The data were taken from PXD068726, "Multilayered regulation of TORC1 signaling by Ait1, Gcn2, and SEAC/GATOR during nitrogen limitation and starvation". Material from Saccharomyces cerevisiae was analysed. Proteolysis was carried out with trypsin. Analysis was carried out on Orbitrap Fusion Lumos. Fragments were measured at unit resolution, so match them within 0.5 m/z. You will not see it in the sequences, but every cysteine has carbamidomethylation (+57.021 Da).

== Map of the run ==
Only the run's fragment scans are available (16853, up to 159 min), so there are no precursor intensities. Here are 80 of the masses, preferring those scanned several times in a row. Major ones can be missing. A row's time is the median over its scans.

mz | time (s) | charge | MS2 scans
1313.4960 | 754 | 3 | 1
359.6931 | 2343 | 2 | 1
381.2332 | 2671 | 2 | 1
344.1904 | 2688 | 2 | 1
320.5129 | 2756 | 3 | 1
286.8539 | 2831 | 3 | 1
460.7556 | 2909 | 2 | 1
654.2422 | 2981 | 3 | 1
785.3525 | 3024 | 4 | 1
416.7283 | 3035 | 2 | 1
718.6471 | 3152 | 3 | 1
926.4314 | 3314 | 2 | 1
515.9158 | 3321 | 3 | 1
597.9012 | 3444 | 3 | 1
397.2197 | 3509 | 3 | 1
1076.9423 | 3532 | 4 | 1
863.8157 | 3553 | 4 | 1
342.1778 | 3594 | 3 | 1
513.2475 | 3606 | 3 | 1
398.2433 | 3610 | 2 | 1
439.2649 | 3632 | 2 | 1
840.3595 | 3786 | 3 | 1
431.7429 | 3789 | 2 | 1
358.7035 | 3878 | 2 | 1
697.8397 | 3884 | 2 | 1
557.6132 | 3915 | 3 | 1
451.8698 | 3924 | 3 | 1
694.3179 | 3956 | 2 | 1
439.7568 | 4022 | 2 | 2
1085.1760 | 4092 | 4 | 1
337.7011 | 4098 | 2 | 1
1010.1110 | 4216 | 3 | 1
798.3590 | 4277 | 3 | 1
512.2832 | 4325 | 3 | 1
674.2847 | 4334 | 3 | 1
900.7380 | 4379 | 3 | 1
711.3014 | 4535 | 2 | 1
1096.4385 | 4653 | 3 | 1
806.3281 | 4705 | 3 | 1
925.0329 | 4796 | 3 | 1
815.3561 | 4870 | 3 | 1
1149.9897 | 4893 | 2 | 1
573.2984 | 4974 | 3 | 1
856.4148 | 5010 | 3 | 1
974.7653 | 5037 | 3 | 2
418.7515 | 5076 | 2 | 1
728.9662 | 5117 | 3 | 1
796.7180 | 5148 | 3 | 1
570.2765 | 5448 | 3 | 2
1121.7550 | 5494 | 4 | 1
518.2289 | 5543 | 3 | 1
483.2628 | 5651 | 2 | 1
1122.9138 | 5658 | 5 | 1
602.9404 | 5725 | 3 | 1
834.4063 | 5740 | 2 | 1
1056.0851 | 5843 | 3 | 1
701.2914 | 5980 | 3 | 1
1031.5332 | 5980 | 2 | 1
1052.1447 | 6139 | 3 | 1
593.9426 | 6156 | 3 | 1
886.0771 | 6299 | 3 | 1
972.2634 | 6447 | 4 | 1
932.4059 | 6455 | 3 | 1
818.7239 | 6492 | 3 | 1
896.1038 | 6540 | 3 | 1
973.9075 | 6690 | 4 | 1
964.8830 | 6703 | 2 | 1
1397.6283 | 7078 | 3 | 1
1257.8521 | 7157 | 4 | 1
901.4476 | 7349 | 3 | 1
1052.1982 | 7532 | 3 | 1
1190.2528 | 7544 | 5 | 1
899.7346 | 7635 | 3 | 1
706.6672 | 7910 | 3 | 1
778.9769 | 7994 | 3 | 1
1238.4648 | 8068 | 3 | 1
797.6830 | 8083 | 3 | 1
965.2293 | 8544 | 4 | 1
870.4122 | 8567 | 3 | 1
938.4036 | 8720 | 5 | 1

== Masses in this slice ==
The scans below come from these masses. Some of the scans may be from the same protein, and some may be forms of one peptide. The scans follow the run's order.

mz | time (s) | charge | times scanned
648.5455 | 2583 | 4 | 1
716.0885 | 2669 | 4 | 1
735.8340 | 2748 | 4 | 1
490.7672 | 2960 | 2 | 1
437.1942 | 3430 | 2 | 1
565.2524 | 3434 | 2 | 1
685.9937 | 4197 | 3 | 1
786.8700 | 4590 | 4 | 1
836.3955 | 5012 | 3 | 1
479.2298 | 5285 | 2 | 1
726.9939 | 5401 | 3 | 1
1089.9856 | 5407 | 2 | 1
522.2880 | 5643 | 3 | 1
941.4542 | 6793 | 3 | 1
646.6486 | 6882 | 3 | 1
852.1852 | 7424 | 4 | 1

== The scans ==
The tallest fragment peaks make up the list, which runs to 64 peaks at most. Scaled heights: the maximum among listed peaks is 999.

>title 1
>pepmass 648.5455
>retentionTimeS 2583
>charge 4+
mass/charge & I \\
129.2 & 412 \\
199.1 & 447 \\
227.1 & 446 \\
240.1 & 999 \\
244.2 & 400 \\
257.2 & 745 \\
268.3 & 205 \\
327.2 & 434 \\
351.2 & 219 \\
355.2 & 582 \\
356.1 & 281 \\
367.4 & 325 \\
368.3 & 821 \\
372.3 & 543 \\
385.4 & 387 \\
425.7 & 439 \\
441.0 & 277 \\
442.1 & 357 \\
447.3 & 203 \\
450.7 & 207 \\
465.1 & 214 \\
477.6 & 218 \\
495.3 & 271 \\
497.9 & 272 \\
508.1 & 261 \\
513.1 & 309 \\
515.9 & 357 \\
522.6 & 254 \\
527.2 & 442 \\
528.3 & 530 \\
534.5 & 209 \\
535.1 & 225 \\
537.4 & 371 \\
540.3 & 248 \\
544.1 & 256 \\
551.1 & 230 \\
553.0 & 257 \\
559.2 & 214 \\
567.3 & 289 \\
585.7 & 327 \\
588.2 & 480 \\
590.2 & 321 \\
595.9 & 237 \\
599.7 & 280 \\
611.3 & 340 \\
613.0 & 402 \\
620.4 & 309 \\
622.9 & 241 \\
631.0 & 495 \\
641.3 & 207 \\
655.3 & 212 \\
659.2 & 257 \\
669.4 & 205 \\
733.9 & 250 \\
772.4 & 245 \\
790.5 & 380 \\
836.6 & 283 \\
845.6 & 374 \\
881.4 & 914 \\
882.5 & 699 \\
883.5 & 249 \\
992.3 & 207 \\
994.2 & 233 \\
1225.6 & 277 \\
Identified fragments:
- y4, 527.2
- y5 +Q, 655.3
- y7 +PE, 881.4
- y10 +SEQ, 1225.6
- y13^2+ +PEQ, 790.5
- b2 +QQ, 257.2
- b4 +QQ, 513.1
- b5 +Q, 641.3
- y1-18 or b2^2+, 129.2
- b3 or b6^2+, 385.4
- b4-18 or y12^3+, 495.3
Call: QQQQQQDQPEQSEQPEQHQDK
Certainty: 99%
Could also be: none

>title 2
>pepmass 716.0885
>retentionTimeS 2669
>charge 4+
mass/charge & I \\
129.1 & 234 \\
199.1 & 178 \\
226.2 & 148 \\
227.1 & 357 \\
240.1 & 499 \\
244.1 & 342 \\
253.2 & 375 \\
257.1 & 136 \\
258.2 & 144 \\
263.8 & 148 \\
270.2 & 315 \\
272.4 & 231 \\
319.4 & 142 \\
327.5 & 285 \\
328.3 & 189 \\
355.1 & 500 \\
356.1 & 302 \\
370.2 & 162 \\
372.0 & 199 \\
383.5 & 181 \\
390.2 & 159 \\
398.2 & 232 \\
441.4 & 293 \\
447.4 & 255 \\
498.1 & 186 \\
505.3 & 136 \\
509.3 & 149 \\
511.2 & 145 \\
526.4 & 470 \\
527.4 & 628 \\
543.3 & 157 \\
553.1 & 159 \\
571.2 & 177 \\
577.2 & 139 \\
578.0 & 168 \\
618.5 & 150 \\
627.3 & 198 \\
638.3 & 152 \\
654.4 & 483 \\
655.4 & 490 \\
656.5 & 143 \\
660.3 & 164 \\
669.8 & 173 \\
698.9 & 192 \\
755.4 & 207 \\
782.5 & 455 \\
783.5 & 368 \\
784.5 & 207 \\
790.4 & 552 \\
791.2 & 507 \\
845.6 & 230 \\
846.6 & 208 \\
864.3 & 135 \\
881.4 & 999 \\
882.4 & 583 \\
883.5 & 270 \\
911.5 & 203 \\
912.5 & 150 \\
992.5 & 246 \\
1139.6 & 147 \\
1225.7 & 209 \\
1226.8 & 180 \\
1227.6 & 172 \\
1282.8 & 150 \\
Identified fragments:
- y3 +QDK, 390.2
- y4 +H, 527.4
- y5 +Q, 655.4
- y7 +PE, 881.4
- y7^2+, 441.4
- y8^2+ +Q, 505.3
- y10 +SE, 1225.7
- y13^2+ +PEQ, 790.4
- b2 +LR, 270.2
- b3 +Q, 398.2
- b4 +Q, 526.4
- b4^2+, 263.8
- b5 +Q, 654.4
- b6 +Q, 782.5
- b7 +Q(+0.98), 911.5
- b9^2+ +QD, 578.0
- b10 +Q, 1282.8
- y1-18, 129.1
- y5-17, 638.3
- y8-17, 992.5
- y14-18^2+, 845.6
- b2-17, 253.2
- a3, 370.2
- b4-17 or y4-18, 509.3
- y5 iso1, 656.5
- y7 iso1, 882.4
- b7 iso1, 912.5
- y10 iso1, 1226.8
Call: LRQQQQQ(+0.98)QDQPEQSEQPEQHQDK
Certainty: 35%
Could also be: LRQQQQ(+0.98)QQDQPEQSEQPEQHQDK (prob. 30%); LRQQQQQQDQ(+0.98)PEQSEQPEQHQDK (prob. 20%); LRQQQQQQ(+0.98)DQPEQSEQPEQHQDK (prob. 5%)

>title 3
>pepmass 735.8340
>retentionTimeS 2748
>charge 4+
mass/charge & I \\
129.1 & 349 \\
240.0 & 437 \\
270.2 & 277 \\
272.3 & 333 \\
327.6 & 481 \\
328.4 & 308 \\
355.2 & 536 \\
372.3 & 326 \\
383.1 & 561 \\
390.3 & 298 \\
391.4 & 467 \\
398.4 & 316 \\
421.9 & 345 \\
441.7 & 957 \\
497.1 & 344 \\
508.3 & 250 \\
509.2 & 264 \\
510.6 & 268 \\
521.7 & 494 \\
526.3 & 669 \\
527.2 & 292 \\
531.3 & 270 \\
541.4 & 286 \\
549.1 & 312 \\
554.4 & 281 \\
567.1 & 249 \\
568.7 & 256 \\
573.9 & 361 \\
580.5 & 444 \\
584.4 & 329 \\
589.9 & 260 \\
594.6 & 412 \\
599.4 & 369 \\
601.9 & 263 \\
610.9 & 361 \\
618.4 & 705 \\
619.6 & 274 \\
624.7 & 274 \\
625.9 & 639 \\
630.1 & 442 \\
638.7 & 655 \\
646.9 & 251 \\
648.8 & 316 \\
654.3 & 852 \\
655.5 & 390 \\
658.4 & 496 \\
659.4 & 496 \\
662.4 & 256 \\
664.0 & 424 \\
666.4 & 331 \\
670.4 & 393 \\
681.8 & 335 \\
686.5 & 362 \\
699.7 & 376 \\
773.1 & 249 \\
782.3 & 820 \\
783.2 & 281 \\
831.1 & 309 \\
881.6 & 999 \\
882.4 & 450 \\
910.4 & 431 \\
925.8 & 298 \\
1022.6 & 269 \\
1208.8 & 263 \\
Identified fragments:
- y3 +QDK, 390.3
- y7, 881.6
- y12^3+, 521.7
- b2 +LR, 270.2
- b3 +Q, 398.4
- b4 +Q, 526.3
- b5 +Q, 654.3
- b7 +QQ, 910.4
- y1-18, 129.1
- b4-18, 508.3
- y4-18 or b4-17, 509.2
- b6 or y12^2+, 782.3
- y7 iso1, 882.4
Call: LRQQQQQQDQPEQS(+79.97)EQPEQHQDK
Certainty: 99%
Could also be: none

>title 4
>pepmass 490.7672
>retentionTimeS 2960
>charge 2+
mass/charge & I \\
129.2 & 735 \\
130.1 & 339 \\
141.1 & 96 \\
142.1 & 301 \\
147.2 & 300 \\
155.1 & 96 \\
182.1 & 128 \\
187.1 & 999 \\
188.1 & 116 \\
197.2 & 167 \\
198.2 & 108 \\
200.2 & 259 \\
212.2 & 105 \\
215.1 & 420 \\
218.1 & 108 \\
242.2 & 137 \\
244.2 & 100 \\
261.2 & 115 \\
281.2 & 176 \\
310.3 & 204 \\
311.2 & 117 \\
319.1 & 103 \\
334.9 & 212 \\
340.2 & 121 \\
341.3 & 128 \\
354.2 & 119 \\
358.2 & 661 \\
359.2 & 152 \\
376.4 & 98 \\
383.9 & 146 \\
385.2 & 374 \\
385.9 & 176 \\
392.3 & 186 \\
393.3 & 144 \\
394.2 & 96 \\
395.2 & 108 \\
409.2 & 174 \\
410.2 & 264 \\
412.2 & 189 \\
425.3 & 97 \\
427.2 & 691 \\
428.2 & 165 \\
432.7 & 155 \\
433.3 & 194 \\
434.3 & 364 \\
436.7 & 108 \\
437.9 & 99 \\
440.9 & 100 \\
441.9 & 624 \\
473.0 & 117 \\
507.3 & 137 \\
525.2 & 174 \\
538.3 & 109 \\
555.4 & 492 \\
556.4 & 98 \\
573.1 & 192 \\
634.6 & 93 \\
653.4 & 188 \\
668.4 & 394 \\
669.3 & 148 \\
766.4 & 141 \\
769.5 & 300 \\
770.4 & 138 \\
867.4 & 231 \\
Identified fragments:
- y1 +K, 147.2
- y2 +N, 261.2
- y3 +P, 358.2
- y4 +S(+79.97), 525.2
- y5 +K, 653.4
- y6 +I, 766.4
- y6^2+, 383.9
- y7 +T, 867.4
- y7^2+, 434.3
- b2 +IT, 215.1
- y1-18, 129.2
- y3-18, 340.2
- y4-98, 427.2
- y5-98, 555.4
- y6-98, 668.4
- y7-98, 769.5
- y7-98^2+, 385.2
- b2-18, 197.2
- b3-18, 310.3
- a2, 187.1
- prec-98^2+, 441.9
- y3 iso1, 359.2
- y4-98 iso1, 428.2
- y5-98 iso1, 556.4
- y6-98 iso1, 669.3
- y7-98 iso1, 770.4
Call: ITIKS(+79.97)PNK
Certainty: 99%
Could also be: none

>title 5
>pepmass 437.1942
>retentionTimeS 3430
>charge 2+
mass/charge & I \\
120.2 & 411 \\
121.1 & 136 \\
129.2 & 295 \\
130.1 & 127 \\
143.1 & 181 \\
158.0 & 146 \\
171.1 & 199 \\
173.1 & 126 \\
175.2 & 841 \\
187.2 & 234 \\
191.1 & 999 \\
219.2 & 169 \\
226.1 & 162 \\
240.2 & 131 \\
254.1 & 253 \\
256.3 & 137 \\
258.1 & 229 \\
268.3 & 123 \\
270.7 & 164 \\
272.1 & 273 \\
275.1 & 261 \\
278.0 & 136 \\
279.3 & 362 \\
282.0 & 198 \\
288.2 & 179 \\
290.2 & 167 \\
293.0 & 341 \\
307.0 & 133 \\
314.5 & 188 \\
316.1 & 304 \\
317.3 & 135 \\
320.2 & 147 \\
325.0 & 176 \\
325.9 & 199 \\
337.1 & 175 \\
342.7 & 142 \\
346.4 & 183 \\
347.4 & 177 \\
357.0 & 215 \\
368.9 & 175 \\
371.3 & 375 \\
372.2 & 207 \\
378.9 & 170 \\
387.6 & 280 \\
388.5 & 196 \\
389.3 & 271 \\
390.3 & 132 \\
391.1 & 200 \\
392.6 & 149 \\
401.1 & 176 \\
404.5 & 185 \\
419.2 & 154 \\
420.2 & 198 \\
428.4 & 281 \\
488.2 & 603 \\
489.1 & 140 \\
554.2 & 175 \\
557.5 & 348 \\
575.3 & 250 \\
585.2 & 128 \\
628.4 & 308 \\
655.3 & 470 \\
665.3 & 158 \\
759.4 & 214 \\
Identified fragments: -
Call: unidentified

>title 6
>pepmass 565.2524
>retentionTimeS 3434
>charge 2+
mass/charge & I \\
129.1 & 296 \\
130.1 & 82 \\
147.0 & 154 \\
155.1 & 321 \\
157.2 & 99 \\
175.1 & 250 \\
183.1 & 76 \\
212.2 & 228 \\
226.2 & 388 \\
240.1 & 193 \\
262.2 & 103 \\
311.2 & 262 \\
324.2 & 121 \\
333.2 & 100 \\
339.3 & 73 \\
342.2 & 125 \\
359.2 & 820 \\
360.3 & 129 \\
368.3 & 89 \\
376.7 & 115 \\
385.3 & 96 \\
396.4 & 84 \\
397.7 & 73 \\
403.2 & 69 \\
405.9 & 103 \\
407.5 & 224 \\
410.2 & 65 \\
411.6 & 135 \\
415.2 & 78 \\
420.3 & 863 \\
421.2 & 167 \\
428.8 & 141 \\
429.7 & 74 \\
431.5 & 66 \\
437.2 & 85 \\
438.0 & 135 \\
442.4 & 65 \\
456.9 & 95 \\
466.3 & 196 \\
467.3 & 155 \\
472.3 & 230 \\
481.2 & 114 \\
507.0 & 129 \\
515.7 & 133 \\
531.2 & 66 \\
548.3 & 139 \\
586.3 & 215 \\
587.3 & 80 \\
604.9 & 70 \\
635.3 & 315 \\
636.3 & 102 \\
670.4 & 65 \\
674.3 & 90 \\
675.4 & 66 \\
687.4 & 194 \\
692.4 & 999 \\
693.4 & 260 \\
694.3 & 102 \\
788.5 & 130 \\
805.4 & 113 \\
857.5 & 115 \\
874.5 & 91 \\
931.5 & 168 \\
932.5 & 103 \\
Identified fragments:
- y1 +R, 175.1
- y2 +S, 262.2
- y3 +P, 359.2
- y4 +I, 472.3
- y5 +N, 586.3
- y6 +T, 687.4
- y7 +T, 788.5
- y6-17, 670.4
- b3-18, 324.2
- a4, 415.2
- y1-18 or b2-98, 157.2
- y3-17 or b3, 342.2
- b9-98 or y8-18, 857.5
- y3 iso1, 360.3
- y5 iso1, 587.3
Call: SS(+79.97)STTNIPSR
Certainty: 45%
Could also be: S(+79.97)SSTTNIPSR (prob. 35%); SSS(+79.97)TTNIPSR (prob. 15%)

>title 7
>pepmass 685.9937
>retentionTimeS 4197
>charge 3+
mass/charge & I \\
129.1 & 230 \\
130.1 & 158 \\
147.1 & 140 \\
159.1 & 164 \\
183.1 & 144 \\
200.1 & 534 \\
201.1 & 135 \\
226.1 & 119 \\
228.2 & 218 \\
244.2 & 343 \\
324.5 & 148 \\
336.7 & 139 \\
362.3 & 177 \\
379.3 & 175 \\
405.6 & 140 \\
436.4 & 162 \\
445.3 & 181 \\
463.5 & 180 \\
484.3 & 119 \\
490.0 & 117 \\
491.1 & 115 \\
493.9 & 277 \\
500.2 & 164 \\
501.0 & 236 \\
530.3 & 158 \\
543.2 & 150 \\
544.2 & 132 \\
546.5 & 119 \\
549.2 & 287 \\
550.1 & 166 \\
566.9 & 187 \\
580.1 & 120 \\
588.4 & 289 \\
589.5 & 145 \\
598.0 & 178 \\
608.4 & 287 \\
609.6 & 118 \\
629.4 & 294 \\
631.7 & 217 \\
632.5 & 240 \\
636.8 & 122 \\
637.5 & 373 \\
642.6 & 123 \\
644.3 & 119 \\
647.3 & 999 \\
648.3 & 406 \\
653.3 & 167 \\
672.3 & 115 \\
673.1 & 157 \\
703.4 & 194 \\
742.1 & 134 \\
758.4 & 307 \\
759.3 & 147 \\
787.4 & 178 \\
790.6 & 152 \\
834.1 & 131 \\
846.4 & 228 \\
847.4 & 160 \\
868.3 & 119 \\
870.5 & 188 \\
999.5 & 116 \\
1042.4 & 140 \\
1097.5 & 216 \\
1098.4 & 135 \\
Identified fragments:
- y1 +K, 147.1
- y3 +SQ, 362.3
- y4 +T, 463.5
- y6 +PS, 647.3
- y8 +AQ, 846.4
- b2 +NL, 228.2
- b5 +NEH, 608.4
- b9, 1097.5
- b9^2+, 549.2
- y4-18, 445.3
- y6-18, 629.4
- y7-17, 758.4
- b8-98^2+, 436.4
- b9-98, 999.5
- b9-98^2+, 500.2
- b11-18^2+, 632.5
- a2, 200.1
- b5 iso1, 609.6
- y6 iso1, 648.3
- y7-17 iso1, 759.3
- y8 iso1, 847.4
- b9 iso1, 1098.4
Call: NLNEHPS(+79.97)PQIAQPSTSQK
Certainty: 99%
Could also be: none

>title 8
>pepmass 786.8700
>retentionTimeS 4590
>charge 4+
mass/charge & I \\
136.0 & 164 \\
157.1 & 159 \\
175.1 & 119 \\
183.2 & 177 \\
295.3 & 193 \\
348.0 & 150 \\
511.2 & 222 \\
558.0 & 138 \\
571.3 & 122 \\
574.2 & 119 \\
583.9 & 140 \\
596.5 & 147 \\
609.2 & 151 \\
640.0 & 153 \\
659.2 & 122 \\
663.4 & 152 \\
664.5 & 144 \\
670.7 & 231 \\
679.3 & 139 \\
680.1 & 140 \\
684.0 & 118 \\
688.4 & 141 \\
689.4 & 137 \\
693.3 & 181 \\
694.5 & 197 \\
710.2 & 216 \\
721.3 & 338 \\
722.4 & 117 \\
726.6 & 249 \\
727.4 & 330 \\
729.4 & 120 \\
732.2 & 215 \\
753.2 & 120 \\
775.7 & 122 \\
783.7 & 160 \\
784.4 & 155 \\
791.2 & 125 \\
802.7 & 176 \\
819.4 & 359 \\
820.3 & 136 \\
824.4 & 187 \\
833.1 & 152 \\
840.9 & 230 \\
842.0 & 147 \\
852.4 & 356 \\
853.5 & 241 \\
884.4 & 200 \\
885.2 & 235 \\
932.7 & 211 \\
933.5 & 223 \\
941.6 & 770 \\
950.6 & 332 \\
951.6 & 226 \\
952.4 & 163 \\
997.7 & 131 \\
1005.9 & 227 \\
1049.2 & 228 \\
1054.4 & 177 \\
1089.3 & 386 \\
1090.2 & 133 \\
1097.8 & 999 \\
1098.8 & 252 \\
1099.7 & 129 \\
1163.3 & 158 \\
Identified fragments: -
Call: none found

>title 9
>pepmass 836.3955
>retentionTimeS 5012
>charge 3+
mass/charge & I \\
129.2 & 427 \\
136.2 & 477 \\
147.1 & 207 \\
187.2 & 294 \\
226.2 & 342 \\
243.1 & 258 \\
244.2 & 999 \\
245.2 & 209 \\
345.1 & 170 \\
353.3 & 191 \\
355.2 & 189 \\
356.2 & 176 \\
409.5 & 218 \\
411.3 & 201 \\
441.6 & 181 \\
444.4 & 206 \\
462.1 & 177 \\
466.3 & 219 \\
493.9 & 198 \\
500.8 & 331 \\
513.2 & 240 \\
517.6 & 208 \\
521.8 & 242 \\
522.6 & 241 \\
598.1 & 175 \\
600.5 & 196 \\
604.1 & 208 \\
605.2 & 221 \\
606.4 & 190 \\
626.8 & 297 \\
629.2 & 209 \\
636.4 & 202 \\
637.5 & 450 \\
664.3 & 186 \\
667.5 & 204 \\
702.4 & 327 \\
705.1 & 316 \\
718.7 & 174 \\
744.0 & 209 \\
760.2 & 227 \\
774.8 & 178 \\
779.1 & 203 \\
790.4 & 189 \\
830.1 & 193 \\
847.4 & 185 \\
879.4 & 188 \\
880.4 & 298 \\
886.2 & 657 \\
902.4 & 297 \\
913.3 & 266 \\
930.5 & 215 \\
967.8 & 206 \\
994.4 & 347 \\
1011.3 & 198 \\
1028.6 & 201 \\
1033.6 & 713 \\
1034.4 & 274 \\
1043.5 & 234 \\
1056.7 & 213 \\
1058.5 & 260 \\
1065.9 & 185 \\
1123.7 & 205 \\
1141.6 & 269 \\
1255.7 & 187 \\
Identified fragments:
- y1 +K, 147.1
- y2 +P, 244.2
- y6, 604.1
- y7 +T, 705.1
- y7^2+, 353.3
- y9 +SS, 879.4
- y10 +D, 994.4
- y12^2+ +QE, 626.8
- b9, 1028.6
- b10 +L, 1141.6
- b11 +N, 1255.7
- b12^3+ +Q, 462.1
- y2-18, 226.2
- b4-18, 411.3
- b8-98^2+, 409.5
- b9-98, 930.5
- b10-98, 1043.5
- a1 or y1-18, 129.2
- y18^2+ or b9-17, 1011.3
- prec-18^3+, 830.1
- imm(Y), 136.2
Call: RKGSGVYS(+79.97)LLNQEDSSTSSADPK isolated at M+1
Certainty: 55%
Could also be: RKGS(+79.97)GVYSLLNQEDSSTSSADPK isolated at M+1 (prob. 35%); RKGSGVY(+79.97)SLLNQEDSSTSSADPK isolated at M+1 (prob. 5%)

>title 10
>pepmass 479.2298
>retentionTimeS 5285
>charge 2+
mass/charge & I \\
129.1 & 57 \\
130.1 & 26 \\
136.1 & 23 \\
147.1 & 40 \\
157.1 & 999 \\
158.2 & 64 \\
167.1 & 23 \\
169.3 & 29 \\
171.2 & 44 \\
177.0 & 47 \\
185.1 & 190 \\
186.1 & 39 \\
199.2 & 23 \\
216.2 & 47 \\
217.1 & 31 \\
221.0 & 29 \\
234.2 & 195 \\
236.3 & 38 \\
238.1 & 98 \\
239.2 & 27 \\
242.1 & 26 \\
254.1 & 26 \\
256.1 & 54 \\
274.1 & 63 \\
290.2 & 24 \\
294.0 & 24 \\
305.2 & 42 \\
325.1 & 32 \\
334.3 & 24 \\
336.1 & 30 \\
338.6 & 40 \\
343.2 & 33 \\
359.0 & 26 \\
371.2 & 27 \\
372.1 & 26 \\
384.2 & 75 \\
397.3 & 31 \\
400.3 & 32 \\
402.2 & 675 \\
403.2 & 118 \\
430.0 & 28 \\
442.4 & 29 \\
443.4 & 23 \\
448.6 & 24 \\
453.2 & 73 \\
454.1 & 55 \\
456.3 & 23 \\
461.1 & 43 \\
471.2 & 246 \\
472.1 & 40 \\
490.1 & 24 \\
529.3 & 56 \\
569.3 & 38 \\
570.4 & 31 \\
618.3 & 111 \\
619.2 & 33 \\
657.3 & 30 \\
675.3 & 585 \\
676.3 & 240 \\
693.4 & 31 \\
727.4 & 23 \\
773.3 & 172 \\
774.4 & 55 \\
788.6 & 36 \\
Identified fragments:
- y1 +K, 147.1
- y2 +S, 234.2
- y3 +A, 305.2
- y4 +P, 402.2
- y5 +S(+79.97), 569.3
- y7 +GF, 773.3
- b2 +AL, 185.1
- b3 +G, 242.1
- y1-18, 129.1
- y2-18, 216.2
- y5-98, 471.2
- y6-98, 618.3
- y7-98, 675.3
- b2-18, 167.1
- b4-18, 371.2
- a2, 157.1
- y4 iso1, 403.2
- y5-98 iso1, 472.1
- y6-98 iso1, 619.2
- y7-98 iso1, 676.3
- y7 iso1, 774.4
Call: ALGFS(+79.97)PASK
Certainty: 99%
Could also be: none

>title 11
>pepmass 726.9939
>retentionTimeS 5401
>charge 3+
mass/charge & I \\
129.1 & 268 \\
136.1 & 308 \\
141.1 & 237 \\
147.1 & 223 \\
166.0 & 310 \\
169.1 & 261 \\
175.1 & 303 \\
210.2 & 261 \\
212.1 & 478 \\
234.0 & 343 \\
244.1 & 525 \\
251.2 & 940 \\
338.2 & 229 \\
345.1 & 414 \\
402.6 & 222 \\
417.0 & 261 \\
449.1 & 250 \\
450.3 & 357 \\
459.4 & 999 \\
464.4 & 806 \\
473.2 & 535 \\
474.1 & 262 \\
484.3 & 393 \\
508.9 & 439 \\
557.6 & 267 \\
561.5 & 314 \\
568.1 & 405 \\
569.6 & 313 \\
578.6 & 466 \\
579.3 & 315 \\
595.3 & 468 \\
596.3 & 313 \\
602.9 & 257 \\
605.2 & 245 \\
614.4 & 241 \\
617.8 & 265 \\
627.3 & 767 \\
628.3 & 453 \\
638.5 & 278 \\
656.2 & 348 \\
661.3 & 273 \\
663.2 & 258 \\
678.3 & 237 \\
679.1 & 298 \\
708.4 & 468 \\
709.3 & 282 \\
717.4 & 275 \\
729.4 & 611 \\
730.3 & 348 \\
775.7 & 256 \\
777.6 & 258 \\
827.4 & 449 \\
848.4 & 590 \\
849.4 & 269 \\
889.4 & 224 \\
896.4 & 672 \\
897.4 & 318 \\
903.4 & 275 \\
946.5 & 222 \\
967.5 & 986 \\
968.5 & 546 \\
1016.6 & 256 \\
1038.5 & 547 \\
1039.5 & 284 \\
Identified fragments:
- y1 +R, 175.1
- y4 +TTS, 464.4
- y5 +Y, 627.3
- y7 +VT, 827.4
- b2 +IH, 251.2
- b3 +S, 338.2
- b5 +EQ, 595.3
- b6 +L, 708.4
- b8 +AS(+79.97), 946.5
- b8-98, 848.4
- b9-98^2+, 473.2
- b10-98, 1016.6
- b10-98^2+, 508.9
- b13-18^2+, 717.4
- imm(Y), 136.1
- b6 iso1, 709.3
- b8-98 iso1, 849.4
Call: IHSEQLAS(+79.97)PAAS(+79.97)VTYTTSR
Certainty: 75%
Could also be: IHSEQLAS(+79.97)PAASVT(+79.97)YTTSR (prob. 20%)

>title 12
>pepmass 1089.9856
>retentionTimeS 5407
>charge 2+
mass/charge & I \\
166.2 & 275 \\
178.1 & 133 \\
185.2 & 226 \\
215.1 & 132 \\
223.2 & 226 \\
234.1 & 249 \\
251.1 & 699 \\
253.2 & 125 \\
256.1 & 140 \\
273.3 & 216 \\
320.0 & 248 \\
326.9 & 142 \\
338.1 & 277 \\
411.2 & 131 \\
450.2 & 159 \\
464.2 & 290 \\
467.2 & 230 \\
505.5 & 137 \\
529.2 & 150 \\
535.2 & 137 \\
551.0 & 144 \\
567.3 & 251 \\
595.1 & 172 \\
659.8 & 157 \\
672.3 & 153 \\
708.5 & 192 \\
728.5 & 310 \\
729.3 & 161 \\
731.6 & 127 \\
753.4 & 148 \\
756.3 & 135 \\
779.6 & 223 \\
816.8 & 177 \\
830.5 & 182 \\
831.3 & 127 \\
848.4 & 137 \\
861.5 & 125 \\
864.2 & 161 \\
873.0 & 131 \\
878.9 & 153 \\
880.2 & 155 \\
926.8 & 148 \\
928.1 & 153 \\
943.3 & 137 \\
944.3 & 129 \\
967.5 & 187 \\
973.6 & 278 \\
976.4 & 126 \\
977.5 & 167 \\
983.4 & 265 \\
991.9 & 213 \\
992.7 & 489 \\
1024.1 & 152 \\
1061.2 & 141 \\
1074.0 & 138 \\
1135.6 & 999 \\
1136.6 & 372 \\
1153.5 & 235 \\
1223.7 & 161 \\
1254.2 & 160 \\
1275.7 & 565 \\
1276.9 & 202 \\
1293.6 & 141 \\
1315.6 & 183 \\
Identified fragments:
- y4, 464.2
- y6 +TY, 728.5
- b2 +IH, 251.1
- b3 +S, 338.1
- b4 +E, 467.2
- b5 +Q, 595.1
- b6 +L, 708.5
- b7 +A, 779.6
- y8-18, 976.4
- y8-17, 977.5
- y9-98, 967.5
- y11-98, 1135.6
- b8-98, 848.4
- a2, 223.2
- a5, 567.3
Call: IHSEQLAS(+79.97)PAAS(+79.97)VTYTTSR
Certainty: 70%
Could also be: IHSEQLAS(+79.97)PAASVT(+79.97)YTTSR (prob. 15%)

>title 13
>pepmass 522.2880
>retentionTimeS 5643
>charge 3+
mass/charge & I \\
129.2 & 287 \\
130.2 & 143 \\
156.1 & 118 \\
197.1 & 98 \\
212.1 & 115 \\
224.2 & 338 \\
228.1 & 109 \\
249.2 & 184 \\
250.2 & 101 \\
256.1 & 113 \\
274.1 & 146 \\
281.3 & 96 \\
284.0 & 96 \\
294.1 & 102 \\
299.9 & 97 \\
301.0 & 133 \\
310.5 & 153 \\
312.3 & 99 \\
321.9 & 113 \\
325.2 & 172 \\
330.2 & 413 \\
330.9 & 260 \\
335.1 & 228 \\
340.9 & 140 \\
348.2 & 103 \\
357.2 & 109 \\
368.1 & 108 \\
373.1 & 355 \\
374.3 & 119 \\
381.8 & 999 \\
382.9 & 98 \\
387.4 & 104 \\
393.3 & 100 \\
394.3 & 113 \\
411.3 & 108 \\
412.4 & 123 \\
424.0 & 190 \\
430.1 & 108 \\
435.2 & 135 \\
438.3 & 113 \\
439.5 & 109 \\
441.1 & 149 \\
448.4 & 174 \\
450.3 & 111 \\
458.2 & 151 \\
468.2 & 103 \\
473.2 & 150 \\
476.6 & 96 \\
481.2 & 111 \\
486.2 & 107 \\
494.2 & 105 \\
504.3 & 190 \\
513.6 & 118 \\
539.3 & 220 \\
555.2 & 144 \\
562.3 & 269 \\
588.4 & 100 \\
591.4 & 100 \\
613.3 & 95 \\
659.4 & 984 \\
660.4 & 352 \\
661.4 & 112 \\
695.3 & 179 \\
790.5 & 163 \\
Identified fragments:
- y3 +STK, 335.1
- y4 +L, 448.4
- y5 +N, 562.3
- y6 +P, 659.4
- y6^2+, 330.2
- b3 +KPV, 325.2
- b4 +L, 438.3
- b5 +T, 539.3
- b7-98, 695.3
- b7-98^2+, 348.2
- y6 iso1, 660.4
Call: KPVLTS(+79.97)SLPNLSTK
Certainty: 60%
Could also be: KPVLTSS(+79.97)LPNLSTK (prob. 30%); KPVLT(+79.97)SSLPNLSTK (prob. 5%)

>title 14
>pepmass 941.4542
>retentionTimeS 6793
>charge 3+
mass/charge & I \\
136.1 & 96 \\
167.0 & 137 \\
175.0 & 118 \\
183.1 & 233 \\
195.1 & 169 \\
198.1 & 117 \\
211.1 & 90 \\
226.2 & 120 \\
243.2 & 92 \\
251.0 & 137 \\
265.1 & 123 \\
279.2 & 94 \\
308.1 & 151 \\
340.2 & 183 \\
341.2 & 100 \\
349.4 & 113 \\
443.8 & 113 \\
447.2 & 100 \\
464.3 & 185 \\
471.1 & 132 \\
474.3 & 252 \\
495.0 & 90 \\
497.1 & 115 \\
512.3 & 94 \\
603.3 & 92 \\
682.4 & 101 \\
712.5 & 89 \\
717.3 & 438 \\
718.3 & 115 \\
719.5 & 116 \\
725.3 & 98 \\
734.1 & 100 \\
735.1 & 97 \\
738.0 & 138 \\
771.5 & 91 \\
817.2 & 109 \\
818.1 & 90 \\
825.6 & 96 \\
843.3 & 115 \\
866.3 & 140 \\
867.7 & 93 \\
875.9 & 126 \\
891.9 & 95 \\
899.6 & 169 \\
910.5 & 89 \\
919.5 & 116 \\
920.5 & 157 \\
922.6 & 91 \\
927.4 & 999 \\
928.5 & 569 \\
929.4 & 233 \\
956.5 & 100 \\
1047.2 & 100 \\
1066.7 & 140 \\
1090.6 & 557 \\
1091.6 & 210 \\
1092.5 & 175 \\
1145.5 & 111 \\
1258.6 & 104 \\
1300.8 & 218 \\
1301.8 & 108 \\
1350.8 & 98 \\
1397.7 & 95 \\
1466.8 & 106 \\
Identified fragments:
- y1 +R, 175.0
- y4 +PTT, 474.3
- y5 +E, 603.3
- y8 +PIN, 927.4
- y8^2+, 464.3
- y9 +Y, 1090.6
- y11 +PI, 1300.8
- b2 +DY, 279.2
- b11, 1258.6
- y8-17, 910.5
- y16-98^2+, 891.9
- b16-98^2+, 899.6
- y6 or b6, 717.3
- y13-98^2+ or y12^2+, 734.1
- imm(Y), 136.1
- y8 iso1, 928.5
- y9 iso1, 1091.6
- y11 iso1, 1301.8
Call: DYNKPVPQNMAPS(+79.97)PIYPINEPTTR
Certainty: 99%
Could also be: none

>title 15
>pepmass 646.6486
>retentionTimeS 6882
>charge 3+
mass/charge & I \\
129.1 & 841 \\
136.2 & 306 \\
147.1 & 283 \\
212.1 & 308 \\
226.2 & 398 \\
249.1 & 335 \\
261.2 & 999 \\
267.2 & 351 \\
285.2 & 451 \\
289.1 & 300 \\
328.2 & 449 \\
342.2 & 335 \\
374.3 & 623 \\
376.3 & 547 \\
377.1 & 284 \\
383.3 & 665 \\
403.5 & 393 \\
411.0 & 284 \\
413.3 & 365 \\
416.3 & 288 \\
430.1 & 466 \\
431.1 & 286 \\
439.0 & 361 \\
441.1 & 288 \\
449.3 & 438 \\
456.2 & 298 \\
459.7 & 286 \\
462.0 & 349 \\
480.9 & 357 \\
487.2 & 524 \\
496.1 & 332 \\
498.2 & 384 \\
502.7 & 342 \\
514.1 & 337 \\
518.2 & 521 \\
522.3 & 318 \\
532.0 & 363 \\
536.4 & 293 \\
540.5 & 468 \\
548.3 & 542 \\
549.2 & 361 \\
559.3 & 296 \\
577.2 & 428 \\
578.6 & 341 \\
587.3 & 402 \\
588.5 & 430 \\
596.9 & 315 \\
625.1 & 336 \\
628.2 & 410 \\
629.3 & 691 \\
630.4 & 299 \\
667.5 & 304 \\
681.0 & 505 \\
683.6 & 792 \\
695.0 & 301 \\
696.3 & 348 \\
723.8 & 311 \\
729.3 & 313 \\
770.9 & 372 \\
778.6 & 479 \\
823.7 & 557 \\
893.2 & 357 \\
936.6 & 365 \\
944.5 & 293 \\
Identified fragments:
- y1 +K, 147.1
- y2 +N, 261.2
- y3 +L, 374.3
- y6 +PVI, 683.6
- y9^2+ +LAS(+79.97), 518.2
- y14^2+, 778.6
- b3 +NS(+79.97)T, 383.3
- b3-98, 285.2
- y4 or y13^3+, 487.2
- b11^2+ or b12-98^2+, 628.2
Call: NS(+79.97)TPLSSHLAS(+79.97)PVILNK
Certainty: 45%
Could also be: NST(+79.97)PLSSHLAS(+79.97)PVILNK (prob. 40%)

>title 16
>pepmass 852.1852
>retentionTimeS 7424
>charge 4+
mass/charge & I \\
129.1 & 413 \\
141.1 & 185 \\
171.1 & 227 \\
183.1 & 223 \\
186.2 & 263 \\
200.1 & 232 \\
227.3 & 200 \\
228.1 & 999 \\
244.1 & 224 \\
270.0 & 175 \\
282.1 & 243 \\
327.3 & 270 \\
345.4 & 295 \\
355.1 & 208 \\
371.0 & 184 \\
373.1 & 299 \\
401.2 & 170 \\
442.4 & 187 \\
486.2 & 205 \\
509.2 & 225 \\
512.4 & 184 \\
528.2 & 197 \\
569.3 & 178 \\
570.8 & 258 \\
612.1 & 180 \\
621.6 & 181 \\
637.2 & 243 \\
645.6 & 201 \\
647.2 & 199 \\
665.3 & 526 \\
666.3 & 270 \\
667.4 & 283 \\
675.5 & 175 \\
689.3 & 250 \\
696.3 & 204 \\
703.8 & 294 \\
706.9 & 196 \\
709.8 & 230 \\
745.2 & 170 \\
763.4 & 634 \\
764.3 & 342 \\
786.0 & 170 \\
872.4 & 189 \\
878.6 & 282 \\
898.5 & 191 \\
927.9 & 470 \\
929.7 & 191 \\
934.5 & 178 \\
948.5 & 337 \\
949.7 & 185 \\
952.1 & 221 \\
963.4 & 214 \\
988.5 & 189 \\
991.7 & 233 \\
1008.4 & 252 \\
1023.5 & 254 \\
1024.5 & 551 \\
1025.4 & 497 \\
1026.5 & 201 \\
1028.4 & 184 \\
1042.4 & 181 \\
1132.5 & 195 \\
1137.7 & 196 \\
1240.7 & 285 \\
Identified fragments:
- y3 +PTK, 345.4
- y4 +S(+79.97), 512.4
- y7 +PGP, 763.4
- y9 +GK, 948.5
- y18^2+, 927.9
- y19^2+ +K, 991.7
- b2 +IN, 228.1
- y1-18, 129.1
- y7-98, 665.3
- a2, 200.1
- b3 or y3-18, 327.3
- y7 iso1, 764.3
- y9 iso1, 949.7
Call: INVEDQESEYSEKPLGLGIELLGKPGPS(+79.97)PTK isolated at M+1
Certainty: 90%
Could also be: none

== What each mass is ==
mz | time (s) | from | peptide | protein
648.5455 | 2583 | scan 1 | QQQQQQDQPEQSEQPEQHQDK | RPN10
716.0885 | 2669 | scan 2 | LRQQQQQ(+0.98)QDQPEQSEQPEQHQDK (site uncertain) | RPN10
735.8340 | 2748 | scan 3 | LRQQQQQQDQPEQS(+79.97)EQPEQHQDK | RPN10
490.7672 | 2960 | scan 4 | ITIKS(+79.97)PNK | BEM3
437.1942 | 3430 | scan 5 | unknown | -
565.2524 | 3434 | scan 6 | SS(+79.97)STTNIPSR (site uncertain) | SFL1
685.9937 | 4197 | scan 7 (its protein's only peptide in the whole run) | NLNEHPS(+79.97)PQIAQPSTSQK | YAP6 (rests on one peptide)
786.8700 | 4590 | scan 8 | unknown | -
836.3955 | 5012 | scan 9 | RKGSGVYS(+79.97)LLNQEDSSTSSADPK isolated at M+1 (site uncertain) | SFL1
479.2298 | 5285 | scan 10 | ALGFS(+79.97)PASK | BEM3
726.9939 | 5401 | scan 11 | IHSEQLAS(+79.97)PAAS(+79.97)VTYTTSR (site uncertain) | BEM3
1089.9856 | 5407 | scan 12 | IHSEQLAS(+79.97)PAAS(+79.97)VTYTTSR (site uncertain) | BEM3
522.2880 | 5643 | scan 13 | KPVLTS(+79.97)SLPNLSTK (site uncertain) | BEM3
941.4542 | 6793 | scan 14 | DYNKPVPQNMAPS(+79.97)PIYPINEPTTR | SFL1
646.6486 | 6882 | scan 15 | NS(+79.97)TPLSSHLAS(+79.97)PVILNK (site uncertain) | BEM3
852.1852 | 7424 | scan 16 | INVEDQESEYSEKPLGLGIELLGKPGPS(+79.97)PTK isolated at M+1 | -

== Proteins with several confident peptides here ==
- Scans 1, 2 and 3: 2 peptides of 26S proteasome regulatory subunit RPN10 (RPN10, P38886). These scans cover residues 246-268 of its 268 residues.
- Scans 4, 10, 11, 12, 13 and 15: 5 peptides of GTPase-activating protein BEM3 (BEM3, P32873). These scans cover residues 199-225, 320-328, 386-402 and 417-430 of its 1128 residues.
- Scans 6, 9 and 14: 3 peptides of Flocculation suppression protein (SFL1, P20134). These scans cover residues 425-434, 544-567 and 730-752 of its 766 residues.